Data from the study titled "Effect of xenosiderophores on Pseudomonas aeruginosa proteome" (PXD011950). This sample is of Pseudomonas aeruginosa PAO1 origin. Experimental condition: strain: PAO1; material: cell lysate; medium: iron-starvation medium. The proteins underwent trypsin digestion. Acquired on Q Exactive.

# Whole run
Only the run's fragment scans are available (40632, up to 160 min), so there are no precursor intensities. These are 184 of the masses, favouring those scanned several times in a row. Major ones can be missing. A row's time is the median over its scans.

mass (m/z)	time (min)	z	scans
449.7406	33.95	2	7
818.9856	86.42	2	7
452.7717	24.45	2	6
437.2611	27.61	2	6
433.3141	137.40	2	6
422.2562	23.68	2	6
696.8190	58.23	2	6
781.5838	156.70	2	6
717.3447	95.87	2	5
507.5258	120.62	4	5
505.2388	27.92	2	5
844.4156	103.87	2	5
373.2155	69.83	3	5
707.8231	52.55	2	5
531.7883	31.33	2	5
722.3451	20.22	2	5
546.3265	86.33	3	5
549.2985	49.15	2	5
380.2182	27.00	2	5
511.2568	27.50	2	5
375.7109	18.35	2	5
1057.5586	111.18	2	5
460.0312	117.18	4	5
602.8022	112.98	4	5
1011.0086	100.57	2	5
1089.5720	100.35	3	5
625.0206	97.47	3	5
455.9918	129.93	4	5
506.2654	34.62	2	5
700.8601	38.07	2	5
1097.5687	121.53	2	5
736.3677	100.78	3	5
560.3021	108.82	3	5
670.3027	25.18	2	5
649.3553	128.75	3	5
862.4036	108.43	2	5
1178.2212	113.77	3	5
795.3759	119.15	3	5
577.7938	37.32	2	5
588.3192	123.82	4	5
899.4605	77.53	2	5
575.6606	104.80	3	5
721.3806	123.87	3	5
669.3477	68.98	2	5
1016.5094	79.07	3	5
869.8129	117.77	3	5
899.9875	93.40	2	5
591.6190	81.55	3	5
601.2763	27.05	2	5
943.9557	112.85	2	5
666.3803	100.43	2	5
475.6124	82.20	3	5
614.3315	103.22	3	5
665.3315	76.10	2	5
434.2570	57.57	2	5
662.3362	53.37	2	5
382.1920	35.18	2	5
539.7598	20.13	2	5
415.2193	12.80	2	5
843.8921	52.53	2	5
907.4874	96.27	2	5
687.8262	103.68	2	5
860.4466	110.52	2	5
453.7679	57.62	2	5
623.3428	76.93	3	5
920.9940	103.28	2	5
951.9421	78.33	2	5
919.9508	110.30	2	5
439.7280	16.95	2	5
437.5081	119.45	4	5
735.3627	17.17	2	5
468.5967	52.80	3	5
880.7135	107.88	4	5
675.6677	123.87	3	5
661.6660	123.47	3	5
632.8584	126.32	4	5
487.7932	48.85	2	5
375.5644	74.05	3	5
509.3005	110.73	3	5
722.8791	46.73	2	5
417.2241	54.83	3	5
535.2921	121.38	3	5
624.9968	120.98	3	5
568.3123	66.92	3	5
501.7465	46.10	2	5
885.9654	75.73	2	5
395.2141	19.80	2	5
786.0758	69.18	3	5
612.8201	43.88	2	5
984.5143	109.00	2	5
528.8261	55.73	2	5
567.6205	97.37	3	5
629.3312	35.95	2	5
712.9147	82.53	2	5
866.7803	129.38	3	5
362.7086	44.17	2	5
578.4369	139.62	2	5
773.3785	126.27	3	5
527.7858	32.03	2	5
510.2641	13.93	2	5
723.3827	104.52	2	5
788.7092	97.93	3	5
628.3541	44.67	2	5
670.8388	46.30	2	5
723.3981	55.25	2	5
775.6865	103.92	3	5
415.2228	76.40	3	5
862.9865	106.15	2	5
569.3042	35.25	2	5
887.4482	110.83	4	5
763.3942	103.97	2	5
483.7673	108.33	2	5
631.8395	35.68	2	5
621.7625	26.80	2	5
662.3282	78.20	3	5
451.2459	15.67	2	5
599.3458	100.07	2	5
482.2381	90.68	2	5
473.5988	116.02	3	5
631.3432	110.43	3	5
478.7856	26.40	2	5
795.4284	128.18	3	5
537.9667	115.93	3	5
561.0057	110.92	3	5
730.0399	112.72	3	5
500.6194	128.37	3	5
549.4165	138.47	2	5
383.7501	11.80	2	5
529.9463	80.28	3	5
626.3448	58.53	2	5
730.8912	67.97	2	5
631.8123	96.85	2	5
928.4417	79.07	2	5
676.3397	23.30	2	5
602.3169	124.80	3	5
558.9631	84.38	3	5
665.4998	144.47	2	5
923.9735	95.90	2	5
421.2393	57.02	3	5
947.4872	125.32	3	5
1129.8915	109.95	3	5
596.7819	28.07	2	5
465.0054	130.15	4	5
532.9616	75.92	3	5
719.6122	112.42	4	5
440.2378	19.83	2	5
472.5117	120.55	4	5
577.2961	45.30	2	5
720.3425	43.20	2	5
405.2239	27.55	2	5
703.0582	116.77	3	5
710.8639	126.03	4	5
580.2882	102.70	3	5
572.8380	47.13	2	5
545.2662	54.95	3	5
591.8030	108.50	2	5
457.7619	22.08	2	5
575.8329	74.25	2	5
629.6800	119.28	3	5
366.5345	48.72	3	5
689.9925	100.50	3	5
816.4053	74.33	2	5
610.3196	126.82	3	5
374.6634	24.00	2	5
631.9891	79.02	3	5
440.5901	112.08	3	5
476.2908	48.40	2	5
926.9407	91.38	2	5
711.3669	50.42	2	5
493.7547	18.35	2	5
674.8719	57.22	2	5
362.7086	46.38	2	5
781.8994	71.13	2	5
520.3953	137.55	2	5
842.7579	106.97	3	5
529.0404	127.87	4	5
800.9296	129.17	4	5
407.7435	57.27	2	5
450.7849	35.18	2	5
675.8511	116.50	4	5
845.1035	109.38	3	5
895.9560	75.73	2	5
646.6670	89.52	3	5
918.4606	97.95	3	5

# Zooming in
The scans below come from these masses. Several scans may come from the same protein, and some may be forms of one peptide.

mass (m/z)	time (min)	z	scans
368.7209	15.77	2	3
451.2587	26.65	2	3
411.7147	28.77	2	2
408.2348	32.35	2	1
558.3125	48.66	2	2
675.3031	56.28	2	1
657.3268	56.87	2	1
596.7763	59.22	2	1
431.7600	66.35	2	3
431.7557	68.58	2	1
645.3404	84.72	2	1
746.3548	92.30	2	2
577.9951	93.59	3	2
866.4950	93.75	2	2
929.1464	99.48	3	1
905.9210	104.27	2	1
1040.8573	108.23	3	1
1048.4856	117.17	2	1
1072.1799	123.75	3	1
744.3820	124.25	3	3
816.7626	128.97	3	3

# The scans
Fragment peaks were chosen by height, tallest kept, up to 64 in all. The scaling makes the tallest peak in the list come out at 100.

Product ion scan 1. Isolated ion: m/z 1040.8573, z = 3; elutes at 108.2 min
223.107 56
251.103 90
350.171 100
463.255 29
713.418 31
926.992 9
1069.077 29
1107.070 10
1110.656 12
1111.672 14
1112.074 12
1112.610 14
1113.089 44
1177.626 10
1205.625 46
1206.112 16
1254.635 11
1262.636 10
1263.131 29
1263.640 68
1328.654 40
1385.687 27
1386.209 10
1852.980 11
Proposed peptide: none found

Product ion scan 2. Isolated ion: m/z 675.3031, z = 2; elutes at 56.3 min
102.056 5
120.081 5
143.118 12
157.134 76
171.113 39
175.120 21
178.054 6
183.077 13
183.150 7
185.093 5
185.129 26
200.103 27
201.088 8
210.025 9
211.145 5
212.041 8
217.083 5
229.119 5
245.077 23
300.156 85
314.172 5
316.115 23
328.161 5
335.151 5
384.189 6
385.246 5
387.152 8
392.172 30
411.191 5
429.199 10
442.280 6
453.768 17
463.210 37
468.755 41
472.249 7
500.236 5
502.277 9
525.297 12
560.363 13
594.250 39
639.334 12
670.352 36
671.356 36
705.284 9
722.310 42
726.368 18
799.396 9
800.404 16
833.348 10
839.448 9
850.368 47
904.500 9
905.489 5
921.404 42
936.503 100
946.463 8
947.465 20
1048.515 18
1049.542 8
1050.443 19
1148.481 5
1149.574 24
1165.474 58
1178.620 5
Proposed peptide: AIDEAQQMAGC(+57.02)R
Certainty: confident, 99%
Identified fragments: y1 at 175.12 | y2 at 335.15 | y3 at 392.17 | y4 at 463.21 | y5 at 594.25 | y6 at 722.31 | y7 at 850.37 | y8 at 921.40 | y9 at 1050.44 | y10 at 1165.47 | b2 at 185.13 | b3 at 300.16 | b4 at 429.20 | b5 at 500.24 | y6-NH3 at 705.28 | y7-NH3 at 833.35 | b4-H2O at 411.19 | a2 at 157.13 | internal EA-H2O at 183.08 | internal AQ at 200.10 | internal EA at 201.09 | internal DE-CO at 217.08 | internal ID at 229.12 | internal DE at 245.08 | internal DEA at 316.12 | internal AQQ at 328.16 | imm(E) at 102.06
Likely interfering peptide: VAELPLSHAQQR, 2+, precursor 674.87. Ions: b2 at 171.11 | y4 at 502.28 | y5 at 639.33 | y6 at 726.37 | y7 at 839.45 | y8 at 936.50

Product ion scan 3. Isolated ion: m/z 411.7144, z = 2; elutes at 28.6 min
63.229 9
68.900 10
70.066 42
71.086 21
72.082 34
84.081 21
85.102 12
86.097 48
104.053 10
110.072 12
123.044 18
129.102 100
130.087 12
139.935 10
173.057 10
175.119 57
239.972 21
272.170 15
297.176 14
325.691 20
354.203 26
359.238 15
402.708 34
Proposed peptide: no peptide assigned

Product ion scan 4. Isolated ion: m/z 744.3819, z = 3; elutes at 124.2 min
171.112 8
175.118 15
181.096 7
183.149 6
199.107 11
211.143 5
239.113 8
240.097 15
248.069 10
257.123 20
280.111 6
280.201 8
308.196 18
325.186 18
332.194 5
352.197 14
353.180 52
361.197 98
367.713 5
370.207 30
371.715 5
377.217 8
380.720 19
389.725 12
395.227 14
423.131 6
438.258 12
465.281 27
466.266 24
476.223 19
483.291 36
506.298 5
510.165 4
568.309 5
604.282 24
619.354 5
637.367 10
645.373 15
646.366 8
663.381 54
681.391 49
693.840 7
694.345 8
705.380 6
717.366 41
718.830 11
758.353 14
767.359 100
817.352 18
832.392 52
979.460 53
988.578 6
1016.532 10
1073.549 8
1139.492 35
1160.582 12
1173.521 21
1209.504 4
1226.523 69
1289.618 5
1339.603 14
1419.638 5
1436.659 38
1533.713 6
Proposed peptide: unassigned

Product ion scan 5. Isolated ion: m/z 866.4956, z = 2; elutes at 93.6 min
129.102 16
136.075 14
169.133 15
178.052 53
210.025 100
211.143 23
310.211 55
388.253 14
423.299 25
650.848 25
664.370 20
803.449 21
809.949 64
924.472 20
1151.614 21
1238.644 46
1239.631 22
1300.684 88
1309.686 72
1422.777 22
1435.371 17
Proposed peptide: IPVIASGGIHNLGDIQK
Certainty: confident, 99%
Identified fragments: y3 at 388.25 | y8 at 924.47 | y11 at 1151.61 | y12 at 1238.64 | y13 at 1309.69 | y14 at 1422.78 | y16^2 at 809.95 | b2 at 211.14 | b3 at 310.21 | b4 at 423.30 | y1-H2O at 129.10

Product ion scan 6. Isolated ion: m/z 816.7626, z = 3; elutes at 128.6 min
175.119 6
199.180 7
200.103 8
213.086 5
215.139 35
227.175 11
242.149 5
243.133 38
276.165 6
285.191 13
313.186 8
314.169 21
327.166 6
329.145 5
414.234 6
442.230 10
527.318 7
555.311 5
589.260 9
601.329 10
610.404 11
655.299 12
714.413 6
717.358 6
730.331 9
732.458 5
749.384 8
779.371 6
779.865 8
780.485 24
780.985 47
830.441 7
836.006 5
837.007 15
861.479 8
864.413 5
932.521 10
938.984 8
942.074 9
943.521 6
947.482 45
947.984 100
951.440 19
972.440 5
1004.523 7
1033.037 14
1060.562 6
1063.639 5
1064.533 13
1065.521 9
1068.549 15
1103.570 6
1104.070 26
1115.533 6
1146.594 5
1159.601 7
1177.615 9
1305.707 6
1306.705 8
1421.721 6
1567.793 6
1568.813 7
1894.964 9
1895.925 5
Proposed peptide: LEAAGIPTQFDKLLSDTEC(+57.02)LVK
Certainty: confident, 99%
Identified fragments: y6 at 749.38 | y7 at 864.41 | y8 at 951.44 | y9 at 1064.53 | y10 at 1177.62 | y11 at 1305.71 | y13 at 1567.79 | y16^2 at 947.48 | y20^2 at 1103.57 | b2 at 243.13 | b3 at 314.17 | b5 at 442.23 | b6 at 555.31 | y10-H2O at 1159.60 | a2 at 215.14 | a5 at 414.23 | a6 at 527.32 | internal AAG at 200.10 | internal AGI at 242.15 | internal AAGI at 313.19 | internal PTQ at 327.17 | internal EAAG at 329.15 | internal PTQFD at 589.26 | internal PTQFDK at 717.36 | y16^2+i at 947.98 | y11+i at 1306.71

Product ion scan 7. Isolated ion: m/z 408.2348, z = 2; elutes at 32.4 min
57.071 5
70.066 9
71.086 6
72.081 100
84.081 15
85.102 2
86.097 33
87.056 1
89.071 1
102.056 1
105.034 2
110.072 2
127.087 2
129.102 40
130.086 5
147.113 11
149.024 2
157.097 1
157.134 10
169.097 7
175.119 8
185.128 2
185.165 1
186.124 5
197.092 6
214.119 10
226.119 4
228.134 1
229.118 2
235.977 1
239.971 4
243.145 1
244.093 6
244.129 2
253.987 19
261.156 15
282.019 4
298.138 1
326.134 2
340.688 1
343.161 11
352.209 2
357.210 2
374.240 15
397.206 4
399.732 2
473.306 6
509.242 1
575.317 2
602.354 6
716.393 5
Proposed peptide: VNEVLNK
Certainty: confident, 99%
Identified fragments: y1 at 147.11 | y2 at 261.16 | y3 at 374.24 | y4 at 473.31 | y5 at 602.35 | y6 at 716.39 | b2 at 214.12 | b3 at 343.16 | y1-H2O at 129.10 | y1-NH3 at 130.09 | y2-H2O at 243.15 | y2-NH3 at 244.13 | y3-NH3 at 357.21 | b2-NH3 at 197.09 | b3-NH3 at 326.13 | a2 at 186.12 | internal LN at 228.13 | internal EV at 229.12 | internal NE at 244.09 | imm(V) at 72.08 | imm(K-NH3) at 84.08 | imm(L/I) at 86.10 | imm(N) at 87.06 | imm(E) at 102.06

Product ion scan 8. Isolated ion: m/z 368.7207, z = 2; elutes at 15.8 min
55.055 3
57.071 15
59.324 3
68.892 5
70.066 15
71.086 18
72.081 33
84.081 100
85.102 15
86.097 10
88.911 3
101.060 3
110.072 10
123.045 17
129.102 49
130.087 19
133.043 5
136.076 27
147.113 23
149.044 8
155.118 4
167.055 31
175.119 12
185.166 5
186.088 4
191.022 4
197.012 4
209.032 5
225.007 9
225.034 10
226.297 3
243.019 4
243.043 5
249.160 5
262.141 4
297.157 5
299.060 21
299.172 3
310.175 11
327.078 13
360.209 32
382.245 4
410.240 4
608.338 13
Proposed peptide: unknown

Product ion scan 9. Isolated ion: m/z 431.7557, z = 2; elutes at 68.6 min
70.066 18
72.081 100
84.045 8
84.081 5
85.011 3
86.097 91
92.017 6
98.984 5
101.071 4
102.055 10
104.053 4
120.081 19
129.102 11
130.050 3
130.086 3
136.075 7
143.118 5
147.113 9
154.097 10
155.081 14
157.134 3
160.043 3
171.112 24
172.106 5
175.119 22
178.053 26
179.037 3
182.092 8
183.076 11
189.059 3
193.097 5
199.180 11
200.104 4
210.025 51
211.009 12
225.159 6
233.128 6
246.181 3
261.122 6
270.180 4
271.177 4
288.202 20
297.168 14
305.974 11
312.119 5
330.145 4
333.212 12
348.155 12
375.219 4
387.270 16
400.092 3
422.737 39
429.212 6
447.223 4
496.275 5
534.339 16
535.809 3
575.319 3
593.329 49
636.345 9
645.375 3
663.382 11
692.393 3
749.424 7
Proposed peptide: LGVPYSVK
Certainty: confident, 99%
Identified fragments: y1 at 147.11 | y2 at 246.18 | y3 at 333.21 | y4 at 496.28 | y5 at 593.33 | y5^2 at 297.17 | y6 at 692.39 | y7 at 749.42 | b2 at 171.11 | b3 at 270.18 | y1-H2O at 129.10 | y1-NH3 at 130.09 | y5-H2O at 575.32 | a2 at 143.12 | internal PY-CO at 233.13 | internal PY at 261.12 | internal PYS-H2O at 330.15 | internal PYS at 348.16 | internal VPYS at 447.22 | imm(P) at 70.07 | imm(V) at 72.08 | imm(K-NH3) at 84.08 | imm(L/I) at 86.10 | imm(Y) at 136.08

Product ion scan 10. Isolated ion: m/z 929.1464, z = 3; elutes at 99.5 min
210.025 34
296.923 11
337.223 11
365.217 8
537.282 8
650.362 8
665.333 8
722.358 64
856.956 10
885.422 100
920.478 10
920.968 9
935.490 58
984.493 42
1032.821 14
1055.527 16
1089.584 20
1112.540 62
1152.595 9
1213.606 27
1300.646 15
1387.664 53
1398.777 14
Proposed peptide: VTSPPREPAPGPLVSSTGAVYGGAFGSAR
Certainty: confident, 99%
Identified fragments: y5 at 537.28 | y7 at 665.33 | y8 at 722.36 | y9 at 885.42 | y10 at 984.49 | y11 at 1055.53 | y12 at 1112.54 | y13 at 1213.61 | y14 at 1300.65 | y15 at 1387.66 | y24^2 at 1152.60 | b9 at 935.49 | b11 at 1089.58 | b13^2 at 650.36 | b14 at 1398.78 | b18-H2O^2 at 856.96 | internal PGPL at 365.22

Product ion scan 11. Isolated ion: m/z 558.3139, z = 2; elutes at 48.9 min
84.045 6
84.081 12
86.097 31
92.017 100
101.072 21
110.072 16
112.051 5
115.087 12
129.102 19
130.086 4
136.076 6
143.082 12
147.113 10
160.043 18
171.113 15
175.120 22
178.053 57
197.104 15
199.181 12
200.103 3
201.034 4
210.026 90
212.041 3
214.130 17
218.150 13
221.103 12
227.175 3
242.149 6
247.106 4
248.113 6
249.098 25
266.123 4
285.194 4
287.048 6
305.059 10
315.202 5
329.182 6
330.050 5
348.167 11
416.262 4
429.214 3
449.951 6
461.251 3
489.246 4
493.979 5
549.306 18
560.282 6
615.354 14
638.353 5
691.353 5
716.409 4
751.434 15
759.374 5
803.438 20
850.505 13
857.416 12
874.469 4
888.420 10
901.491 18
Proposed peptide: LGAASTAQAVAR
Certainty: fairly confident, 95%
Identified fragments: y1 at 175.12 | y4 at 416.26 | y6 at 615.35 | y7 at 716.41 | y8 at 803.44 | y9 at 874.47 | b2 at 171.11 | b3 at 242.15 | prec-H2O^2 at 549.31 | imm(Q-NH3) at 84.05 | imm(L/I) at 86.10 | imm(Q) at 101.07

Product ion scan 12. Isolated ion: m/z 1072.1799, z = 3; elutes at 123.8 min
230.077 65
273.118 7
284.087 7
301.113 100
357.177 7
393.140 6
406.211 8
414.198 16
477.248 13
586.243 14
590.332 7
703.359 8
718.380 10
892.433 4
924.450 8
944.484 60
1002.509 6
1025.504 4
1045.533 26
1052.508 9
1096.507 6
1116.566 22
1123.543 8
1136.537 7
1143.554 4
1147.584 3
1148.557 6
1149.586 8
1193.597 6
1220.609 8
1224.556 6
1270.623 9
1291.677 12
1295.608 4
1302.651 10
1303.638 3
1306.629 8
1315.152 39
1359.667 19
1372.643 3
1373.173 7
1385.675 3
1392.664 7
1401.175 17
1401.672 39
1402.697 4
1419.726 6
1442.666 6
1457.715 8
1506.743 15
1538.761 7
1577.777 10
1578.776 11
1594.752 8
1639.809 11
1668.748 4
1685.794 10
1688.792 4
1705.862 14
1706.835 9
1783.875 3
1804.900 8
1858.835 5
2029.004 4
Proposed peptide: NDALGDPFINESHVQAFGWATPEQLAQMK
Certainty: confident, 99%
Identified fragments: y3 at 406.21 | y4 at 477.25 | y5 at 590.33 | y8 at 944.48 | y9 at 1045.53 | y10 at 1116.57 | y11 at 1302.65 | y12 at 1359.67 | y13 at 1506.74 | y14 at 1577.78 | y16 at 1804.90 | y18 at 2029.00 | y20^2 at 1136.54 | y23^2 at 1315.15 | y24^2 at 1372.64 | y25^2 at 1401.18 | y26^2 at 1457.72 | b2 at 230.08 | b3 at 301.11 | b4 at 414.20 | b6 at 586.24 | y15-NH3 at 1688.79 | y23-NH3^2 at 1306.63 | y25-NH3^2 at 1392.66 | b3-NH3 at 284.09 | a3 at 273.12 | internal INE at 357.18 | y25^2+i at 1401.67 | y14+i at 1578.78

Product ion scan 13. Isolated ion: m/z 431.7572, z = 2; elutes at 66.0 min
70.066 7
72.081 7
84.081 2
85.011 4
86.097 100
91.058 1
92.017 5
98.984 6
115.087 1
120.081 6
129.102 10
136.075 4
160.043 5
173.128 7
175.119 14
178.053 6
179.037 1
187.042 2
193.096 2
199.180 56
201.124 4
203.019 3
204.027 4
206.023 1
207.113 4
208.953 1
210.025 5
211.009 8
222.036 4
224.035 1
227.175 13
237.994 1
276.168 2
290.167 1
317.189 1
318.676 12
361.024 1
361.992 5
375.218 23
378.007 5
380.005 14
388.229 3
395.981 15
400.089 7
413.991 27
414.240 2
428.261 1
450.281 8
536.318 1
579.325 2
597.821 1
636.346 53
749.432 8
Proposed peptide: LLGEFKR
Certainty: doubtful, 30%
Not ruled out: another sequence or form - leaning, 70%
Identified fragments: y1 at 175.12 | y3 at 450.28 | y4 at 579.33 | y4^2 at 290.17 | y5 at 636.35 | y5^2 at 318.68 | y6 at 749.43 | y6^2 at 375.22 | b2 at 227.18 | a2 at 199.18 | imm(K-NH3) at 84.08 | imm(L/I) at 86.10 | imm(F) at 120.08

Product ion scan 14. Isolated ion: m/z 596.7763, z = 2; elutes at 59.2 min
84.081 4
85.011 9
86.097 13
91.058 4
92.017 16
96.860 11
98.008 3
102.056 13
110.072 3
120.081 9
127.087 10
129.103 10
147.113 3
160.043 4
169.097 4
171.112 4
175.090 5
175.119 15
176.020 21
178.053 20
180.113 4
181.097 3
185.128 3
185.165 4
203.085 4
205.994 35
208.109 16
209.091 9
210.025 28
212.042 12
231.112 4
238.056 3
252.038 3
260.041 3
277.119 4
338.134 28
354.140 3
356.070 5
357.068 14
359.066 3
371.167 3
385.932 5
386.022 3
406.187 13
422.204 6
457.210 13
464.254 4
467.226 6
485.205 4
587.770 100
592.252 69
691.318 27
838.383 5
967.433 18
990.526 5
Proposed peptide: QPEFVGEAC(+57.02)R
Certainty: confident, 99%
Identified fragments: y1 at 175.12 | y3 at 406.19 | y5 at 592.25 | y6 at 691.32 | y7 at 838.38 | y8 at 967.43 | b2-H2O at 208.11 | b2-NH3 at 209.09 | b3-NH3 at 338.13 | b4-NH3 at 485.21 | prec-H2O^2 at 587.77 | internal EF at 277.12 | imm(E) at 102.06 | imm(F) at 120.08

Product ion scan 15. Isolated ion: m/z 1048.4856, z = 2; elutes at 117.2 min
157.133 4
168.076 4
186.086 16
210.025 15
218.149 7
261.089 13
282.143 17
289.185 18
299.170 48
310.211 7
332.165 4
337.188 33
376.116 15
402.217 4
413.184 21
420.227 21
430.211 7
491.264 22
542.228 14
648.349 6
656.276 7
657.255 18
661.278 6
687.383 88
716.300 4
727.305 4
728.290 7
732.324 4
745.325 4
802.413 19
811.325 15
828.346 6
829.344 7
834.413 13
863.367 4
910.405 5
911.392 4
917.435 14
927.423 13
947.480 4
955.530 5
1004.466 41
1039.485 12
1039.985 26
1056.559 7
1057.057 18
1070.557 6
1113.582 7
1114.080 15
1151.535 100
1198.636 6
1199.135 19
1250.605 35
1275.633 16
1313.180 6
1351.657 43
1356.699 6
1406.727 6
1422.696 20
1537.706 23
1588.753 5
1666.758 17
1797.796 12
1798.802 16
Proposed peptide: QGLMEDATVFSDDPVAMAAK
Certainty: confident, 99%
Identified fragments: y2 at 218.15 | y3 at 289.19 | y4 at 420.23 | y5 at 491.26 | y7 at 687.38 | y8 at 802.41 | y9 at 917.44 | y10 at 1004.47 | y11 at 1151.54 | y12 at 1250.61 | y13 at 1351.66 | y14 at 1422.70 | y15 at 1537.71 | y16 at 1666.76 | y17 at 1797.80 | b2 at 186.09 | b3 at 299.17 | b4 at 430.21 | b7 at 745.33 | y4-H2O at 402.22 | b2-H2O at 168.08 | b3-NH3 at 282.14 | b4-NH3 at 413.18 | b5-NH3 at 542.23 | b6-H2O at 656.28 | b6-NH3 at 657.26 | b7-H2O at 727.31 | b7-NH3 at 728.29 | b8-H2O at 828.35 | b8-NH3 at 829.34 | b9-H2O at 927.42 | prec-H2O^2 at 1039.49 | internal ME at 261.09 | internal MED at 376.12 | prec-H2O^2+i at 1039.99 | y17+i at 1798.80

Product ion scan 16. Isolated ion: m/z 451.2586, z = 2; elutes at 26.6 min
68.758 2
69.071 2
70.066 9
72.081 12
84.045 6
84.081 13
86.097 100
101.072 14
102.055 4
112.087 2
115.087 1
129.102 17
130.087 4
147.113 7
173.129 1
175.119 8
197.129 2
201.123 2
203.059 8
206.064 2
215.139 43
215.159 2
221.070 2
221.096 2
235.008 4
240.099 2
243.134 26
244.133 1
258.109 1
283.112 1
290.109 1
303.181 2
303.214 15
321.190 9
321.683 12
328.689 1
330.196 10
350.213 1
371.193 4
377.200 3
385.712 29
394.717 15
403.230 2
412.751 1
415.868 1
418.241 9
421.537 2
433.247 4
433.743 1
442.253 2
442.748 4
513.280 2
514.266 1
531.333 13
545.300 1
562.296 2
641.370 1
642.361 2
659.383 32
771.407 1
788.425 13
Proposed peptide: IEQLDRK
Certainty: confident, 99%
Identified fragments: y1 at 147.11 | y2 at 303.21 | y3 at 418.24 | y5 at 659.38 | y5^2 at 330.20 | y6 at 788.43 | y6^2 at 394.72 | b2 at 243.13 | b3 at 371.19 | y1-H2O at 129.10 | y1-NH3 at 130.09 | y5-H2O at 641.37 | y5-NH3 at 642.36 | y5-H2O^2 at 321.19 | y5-NH3^2 at 321.68 | y6-NH3 at 771.41 | y6-H2O^2 at 385.71 | a2 at 215.14 | prec-H2O^2 at 442.25 | prec-NH3^2 at 442.75 | internal EQ-H2O at 240.10 | internal EQ at 258.11 | internal QLDR at 513.28 | imm(E-H2O) at 84.05 | imm(K-NH3) at 84.08 | imm(L/I) at 86.10 | imm(Q) at 101.07 | imm(E) at 102.06 | imm(R-NH3) at 112.09

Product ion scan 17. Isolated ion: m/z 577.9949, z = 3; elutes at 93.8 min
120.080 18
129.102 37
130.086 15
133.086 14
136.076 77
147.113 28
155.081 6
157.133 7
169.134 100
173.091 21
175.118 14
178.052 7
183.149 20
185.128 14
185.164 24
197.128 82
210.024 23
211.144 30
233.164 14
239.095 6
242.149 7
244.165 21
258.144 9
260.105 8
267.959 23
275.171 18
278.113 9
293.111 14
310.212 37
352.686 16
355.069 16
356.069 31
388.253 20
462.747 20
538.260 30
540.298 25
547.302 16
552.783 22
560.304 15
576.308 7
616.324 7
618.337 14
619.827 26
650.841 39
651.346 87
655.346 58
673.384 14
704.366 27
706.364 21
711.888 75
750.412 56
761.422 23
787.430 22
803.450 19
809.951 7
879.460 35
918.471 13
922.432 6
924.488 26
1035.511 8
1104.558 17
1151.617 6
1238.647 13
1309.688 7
The same neutral mass as scan 5, in a different charge state and at about the same time. Recurring here: scan 5's b2, b3, y3, y8, y11, y12, y13 and y16^2.
Proposed peptide: IPVIASGGIHNLGDIQK
Certainty: confident, 99%
Identified fragments: y1 at 147.11 | y2 at 275.17 | y3 at 388.25 | y5 at 560.30 | y6 at 673.38 | y7 at 787.43 | y8 at 924.49 | y8^2 at 462.75 | y11 at 1151.62 | y11^2 at 576.31 | y12 at 1238.65 | y12^2 at 619.83 | y13 at 1309.69 | y13^2 at 655.35 | y14^2 at 711.89 | y15^2 at 761.42 | y16^2 at 809.95 | y16^3 at 540.30 | b2 at 211.14 | b3 at 310.21 | y1-H2O at 129.10 | y1-NH3 at 130.09 | y2-NH3 at 258.14 | a2 at 183.15
Likely interfering peptide: ATMQPVWDGKAFQPR, 3+, precursor 577.96. Ions: b2 at 173.09 | y1 at 175.12 | y4 at 547.30 | y5 at 618.34 | y7 at 803.45 | y9 at 1104.56

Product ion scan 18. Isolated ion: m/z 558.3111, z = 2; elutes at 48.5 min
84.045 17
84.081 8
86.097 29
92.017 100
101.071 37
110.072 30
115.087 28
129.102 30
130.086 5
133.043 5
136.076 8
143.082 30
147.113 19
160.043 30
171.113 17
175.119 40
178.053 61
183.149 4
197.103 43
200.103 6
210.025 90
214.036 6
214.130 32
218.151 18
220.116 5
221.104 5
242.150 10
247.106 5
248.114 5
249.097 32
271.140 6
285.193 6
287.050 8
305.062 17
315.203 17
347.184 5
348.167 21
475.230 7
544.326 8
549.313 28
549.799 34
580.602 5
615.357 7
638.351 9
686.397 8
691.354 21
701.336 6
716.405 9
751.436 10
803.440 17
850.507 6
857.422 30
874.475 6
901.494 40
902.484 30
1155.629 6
The same precursor as scan 11 and at about the same time. The peaks in common include scan 11's b2, b3, y1, y6, y7, y8 and y9.
Proposed peptide: LGAASTAQAVAR
Certainty: confident, 99%
Identified fragments: y1 at 175.12 | y5 at 544.33 | y6 at 615.36 | y7 at 716.41 | y8 at 803.44 | y9 at 874.48 | b2 at 171.11 | b3 at 242.15 | prec-H2O^2 at 549.31 | prec-NH3^2 at 549.80 | imm(Q-NH3) at 84.05 | imm(L/I) at 86.10 | imm(Q) at 101.07

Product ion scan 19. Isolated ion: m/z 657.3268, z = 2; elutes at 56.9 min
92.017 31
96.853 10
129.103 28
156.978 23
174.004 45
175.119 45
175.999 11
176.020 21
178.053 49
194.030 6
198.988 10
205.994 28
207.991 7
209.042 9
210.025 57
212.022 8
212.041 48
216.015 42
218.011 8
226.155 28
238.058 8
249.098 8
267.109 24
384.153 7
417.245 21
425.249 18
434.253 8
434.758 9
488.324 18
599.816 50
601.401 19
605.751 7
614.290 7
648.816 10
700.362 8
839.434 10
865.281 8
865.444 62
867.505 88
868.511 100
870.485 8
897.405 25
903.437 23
Proposed peptide: DREVNPADIER
Certainty: fairly confident, 90%
Identified fragments: y1 at 175.12 | y3 at 417.25 | y6 at 700.36 | y10^2 at 599.82 | b5 at 614.29 | b8 at 897.41 | b3-NH3 at 384.15 | prec-NH3^2 at 648.82

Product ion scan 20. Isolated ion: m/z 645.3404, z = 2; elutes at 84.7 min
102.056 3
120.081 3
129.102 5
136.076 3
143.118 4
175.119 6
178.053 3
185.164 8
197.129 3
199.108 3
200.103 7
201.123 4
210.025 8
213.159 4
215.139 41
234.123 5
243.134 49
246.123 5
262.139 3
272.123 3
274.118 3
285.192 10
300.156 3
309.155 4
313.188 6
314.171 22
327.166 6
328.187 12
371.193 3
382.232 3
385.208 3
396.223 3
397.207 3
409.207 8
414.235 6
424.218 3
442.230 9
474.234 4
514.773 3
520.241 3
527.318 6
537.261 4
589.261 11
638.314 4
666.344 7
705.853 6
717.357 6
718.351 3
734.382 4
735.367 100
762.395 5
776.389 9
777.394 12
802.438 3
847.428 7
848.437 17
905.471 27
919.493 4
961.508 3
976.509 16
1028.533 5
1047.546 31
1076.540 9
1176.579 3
Against scan 6, this peptide measures about 1158.60 Da lighter. Recurring here: scan 6's b2, b3 and b5.
Proposed peptide: LEAAGIPTQFDK
Certainty: confident, 99%
Identified fragments: y2 at 262.14 | y3 at 409.21 | y4 at 537.26 | y5 at 638.31 | y6 at 735.37 | y8 at 905.47 | y9 at 976.51 | y10 at 1047.55 | y11 at 1176.58 | b2 at 243.13 | b3 at 314.17 | b4 at 385.21 | b5 at 442.23 | b10 at 1028.53 | y1-H2O at 129.10 | y4-NH3 at 520.24 | y6-H2O at 717.36 | b5-H2O at 424.22 | a2 at 215.14 | a5 at 414.24 | internal PT at 199.11 | internal AAG at 200.10 | internal EAA at 272.12 | internal PTQ-H2O at 309.16 | internal AAGI at 313.19 | internal PTQ at 327.17 | internal PTQF at 474.23 | internal PTQFD at 589.26 | imm(E) at 102.06 | imm(F) at 120.08

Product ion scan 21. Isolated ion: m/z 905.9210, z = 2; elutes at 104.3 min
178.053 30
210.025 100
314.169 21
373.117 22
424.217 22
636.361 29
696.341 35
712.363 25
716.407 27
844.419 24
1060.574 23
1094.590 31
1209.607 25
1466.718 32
Proposed peptide: ADGTPC(+57.02)DPDFVIVGYGK
Certainty: fairly confident, 90%
Identified fragments: y4 at 424.22 | y6 at 636.36 | y10 at 1094.59 | y11 at 1209.61 | y13 at 1466.72 | internal PC(+57.02)D at 373.12

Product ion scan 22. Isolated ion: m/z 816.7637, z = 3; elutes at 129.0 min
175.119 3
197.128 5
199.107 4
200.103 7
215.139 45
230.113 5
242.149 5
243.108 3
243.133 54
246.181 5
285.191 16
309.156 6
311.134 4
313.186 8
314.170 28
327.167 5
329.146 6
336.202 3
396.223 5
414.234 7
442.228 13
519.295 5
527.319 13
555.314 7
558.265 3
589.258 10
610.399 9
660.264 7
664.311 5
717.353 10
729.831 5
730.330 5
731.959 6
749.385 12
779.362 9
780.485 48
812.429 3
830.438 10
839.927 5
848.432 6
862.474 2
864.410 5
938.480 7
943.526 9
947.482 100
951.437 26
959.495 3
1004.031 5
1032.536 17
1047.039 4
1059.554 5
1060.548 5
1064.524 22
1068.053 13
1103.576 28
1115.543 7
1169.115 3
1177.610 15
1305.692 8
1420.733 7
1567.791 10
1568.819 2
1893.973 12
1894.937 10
Same precursor as scan 6 and at about the same time. Shared peaks include that scan's y6, y7, y8, y9, y10, y13, y16^2 and y20^2.
Proposed peptide: LEAAGIPTQFDKLLSDTEC(+57.02)LVK
Certainty: confident, 99%
Identified fragments: y2 at 246.18 | y4 at 519.30 | y6 at 749.39 | y7 at 864.41 | y8 at 951.44 | y9 at 1064.52 | y10 at 1177.61 | y12 at 1420.73 | y13 at 1567.79 | y14^2 at 848.43 | y16 at 1893.97 | y16^2 at 947.48 | y17^2 at 1004.03 | y18^2 at 1032.54 | y19^2 at 1068.05 | y20^2 at 1103.58 | b2 at 243.13 | b3 at 314.17 | b5 at 442.23 | b6 at 555.31 | y14-NH3^2 at 839.93 | y16-H2O^2 at 938.48 | a2 at 215.14 | a5 at 414.23 | a6 at 527.32 | internal PT at 199.11 | internal AAG at 200.10 | internal TQ at 230.11 | internal AGI at 242.15 | internal PTQ-H2O at 309.16 | internal AAGI at 313.19 | internal PTQ at 327.17 | internal EAAG at 329.15 | internal PTQFD at 589.26 | internal PTQFDK at 717.35

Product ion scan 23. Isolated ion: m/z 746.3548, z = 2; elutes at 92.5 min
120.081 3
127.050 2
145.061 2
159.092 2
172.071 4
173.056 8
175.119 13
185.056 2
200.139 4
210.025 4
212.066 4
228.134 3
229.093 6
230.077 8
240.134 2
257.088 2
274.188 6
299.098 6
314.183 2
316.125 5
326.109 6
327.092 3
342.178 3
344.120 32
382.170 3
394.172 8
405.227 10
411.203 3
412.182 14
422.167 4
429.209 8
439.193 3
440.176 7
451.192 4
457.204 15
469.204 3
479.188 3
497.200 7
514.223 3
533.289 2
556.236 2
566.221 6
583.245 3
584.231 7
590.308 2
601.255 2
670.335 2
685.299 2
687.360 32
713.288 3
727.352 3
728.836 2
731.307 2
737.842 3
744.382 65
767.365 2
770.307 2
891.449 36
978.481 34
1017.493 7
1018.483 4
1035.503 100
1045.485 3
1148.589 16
Proposed peptide: DGGNLGSFGPGQMVR
Certainty: confident, 99%
Identified fragments: y1 at 175.12 | y2 at 274.19 | y3 at 405.23 | y4 at 533.29 | y5 at 590.31 | y6 at 687.36 | y7 at 744.38 | y8 at 891.45 | y9 at 978.48 | y10 at 1035.50 | y11 at 1148.59 | b2 at 173.06 | b3 at 230.08 | b4 at 344.12 | b5 at 457.20 | b6 at 514.22 | b7 at 601.26 | y6-NH3 at 670.34 | y7-NH3 at 727.35 | y10-H2O at 1017.49 | y10-NH3 at 1018.48 | b3-H2O at 212.07 | b4-H2O at 326.11 | b4-NH3 at 327.09 | b5-H2O at 439.19 | b5-NH3 at 440.18 | b6-NH3 at 497.20 | b7-H2O at 583.25 | b7-NH3 at 584.23 | a2 at 145.06 | a4 at 316.13 | a5 at 429.21 | prec-NH3^2 at 737.84 | internal GN at 172.07 | internal NL-CO at 200.14 | internal NL at 228.13 | internal GGN at 229.09 | internal GGNL at 342.18 | imm(F) at 120.08

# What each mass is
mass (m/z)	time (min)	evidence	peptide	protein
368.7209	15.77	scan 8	unlabelled	-
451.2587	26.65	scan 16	IEQLDRK	purC
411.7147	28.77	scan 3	unlabelled	-
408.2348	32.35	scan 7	VNEVLNK	purC
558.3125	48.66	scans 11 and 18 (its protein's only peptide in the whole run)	LGAASTAQAVAR	Probable transcriptional regulator (Q9I4J9) (rests on one peptide)
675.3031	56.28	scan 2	AIDEAQQMAGC(+57.02)R	ftsA
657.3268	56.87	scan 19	DREVNPADIER	ftsA
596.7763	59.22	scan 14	QPEFVGEAC(+57.02)R	hisA
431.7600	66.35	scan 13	LLGEFKR (only a guess)	pvdL, if the peptide is right
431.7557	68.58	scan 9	LGVPYSVK	ftsA
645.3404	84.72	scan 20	LEAAGIPTQFDK	purC
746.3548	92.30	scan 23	DGGNLGSFGPGQMVR	ppiC2
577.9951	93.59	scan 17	IPVIASGGIHNLGDIQK	hisA
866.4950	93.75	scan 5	IPVIASGGIHNLGDIQK	hisA
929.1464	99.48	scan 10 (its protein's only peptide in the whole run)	VTSPPREPAPGPLVSSTGAVYGGAFGSAR	M23ase beta-sheet core domain-containing protein (Q9HU51) (rests on one peptide)
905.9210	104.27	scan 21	ADGTPC(+57.02)DPDFVIVGYGK	glnE
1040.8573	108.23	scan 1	unlabelled	-
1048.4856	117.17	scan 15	QGLMEDATVFSDDPVAMAAK	hisA
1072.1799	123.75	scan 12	NDALGDPFINESHVQAFGWATPEQLAQMK	purC
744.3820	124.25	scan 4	unlabelled	-
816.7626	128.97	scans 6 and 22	LEAAGIPTQFDKLLSDTEC(+57.02)LVK	purC

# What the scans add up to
- Scans 2, 9 and 19: 3 peptides of Cell division protein FtsA (ftsA, P47203). These scans cover residues 64-75, 101-111 and 351-358 of its 417 residues.
- Scans 5, 14, 15 and 17: 3 peptides of 1-(5-phosphoribosyl)-5-[(5-phosphoribosylamino)methylideneamino] imidazole-4-carboxamide isomerase (hisA, Q9HU43). These scans cover residues 19-38, 110-119 and 192-208 of its 245 residues.
- Scans 6, 7, 12, 16, 20 and 22: 5 peptides of Phosphoribosylaminoimidazole-succinocarboxamide synthase (purC, Q9I4W0). These scans cover residues 40-46, 61-82, 124-152 and 158-164 of its 236 residues.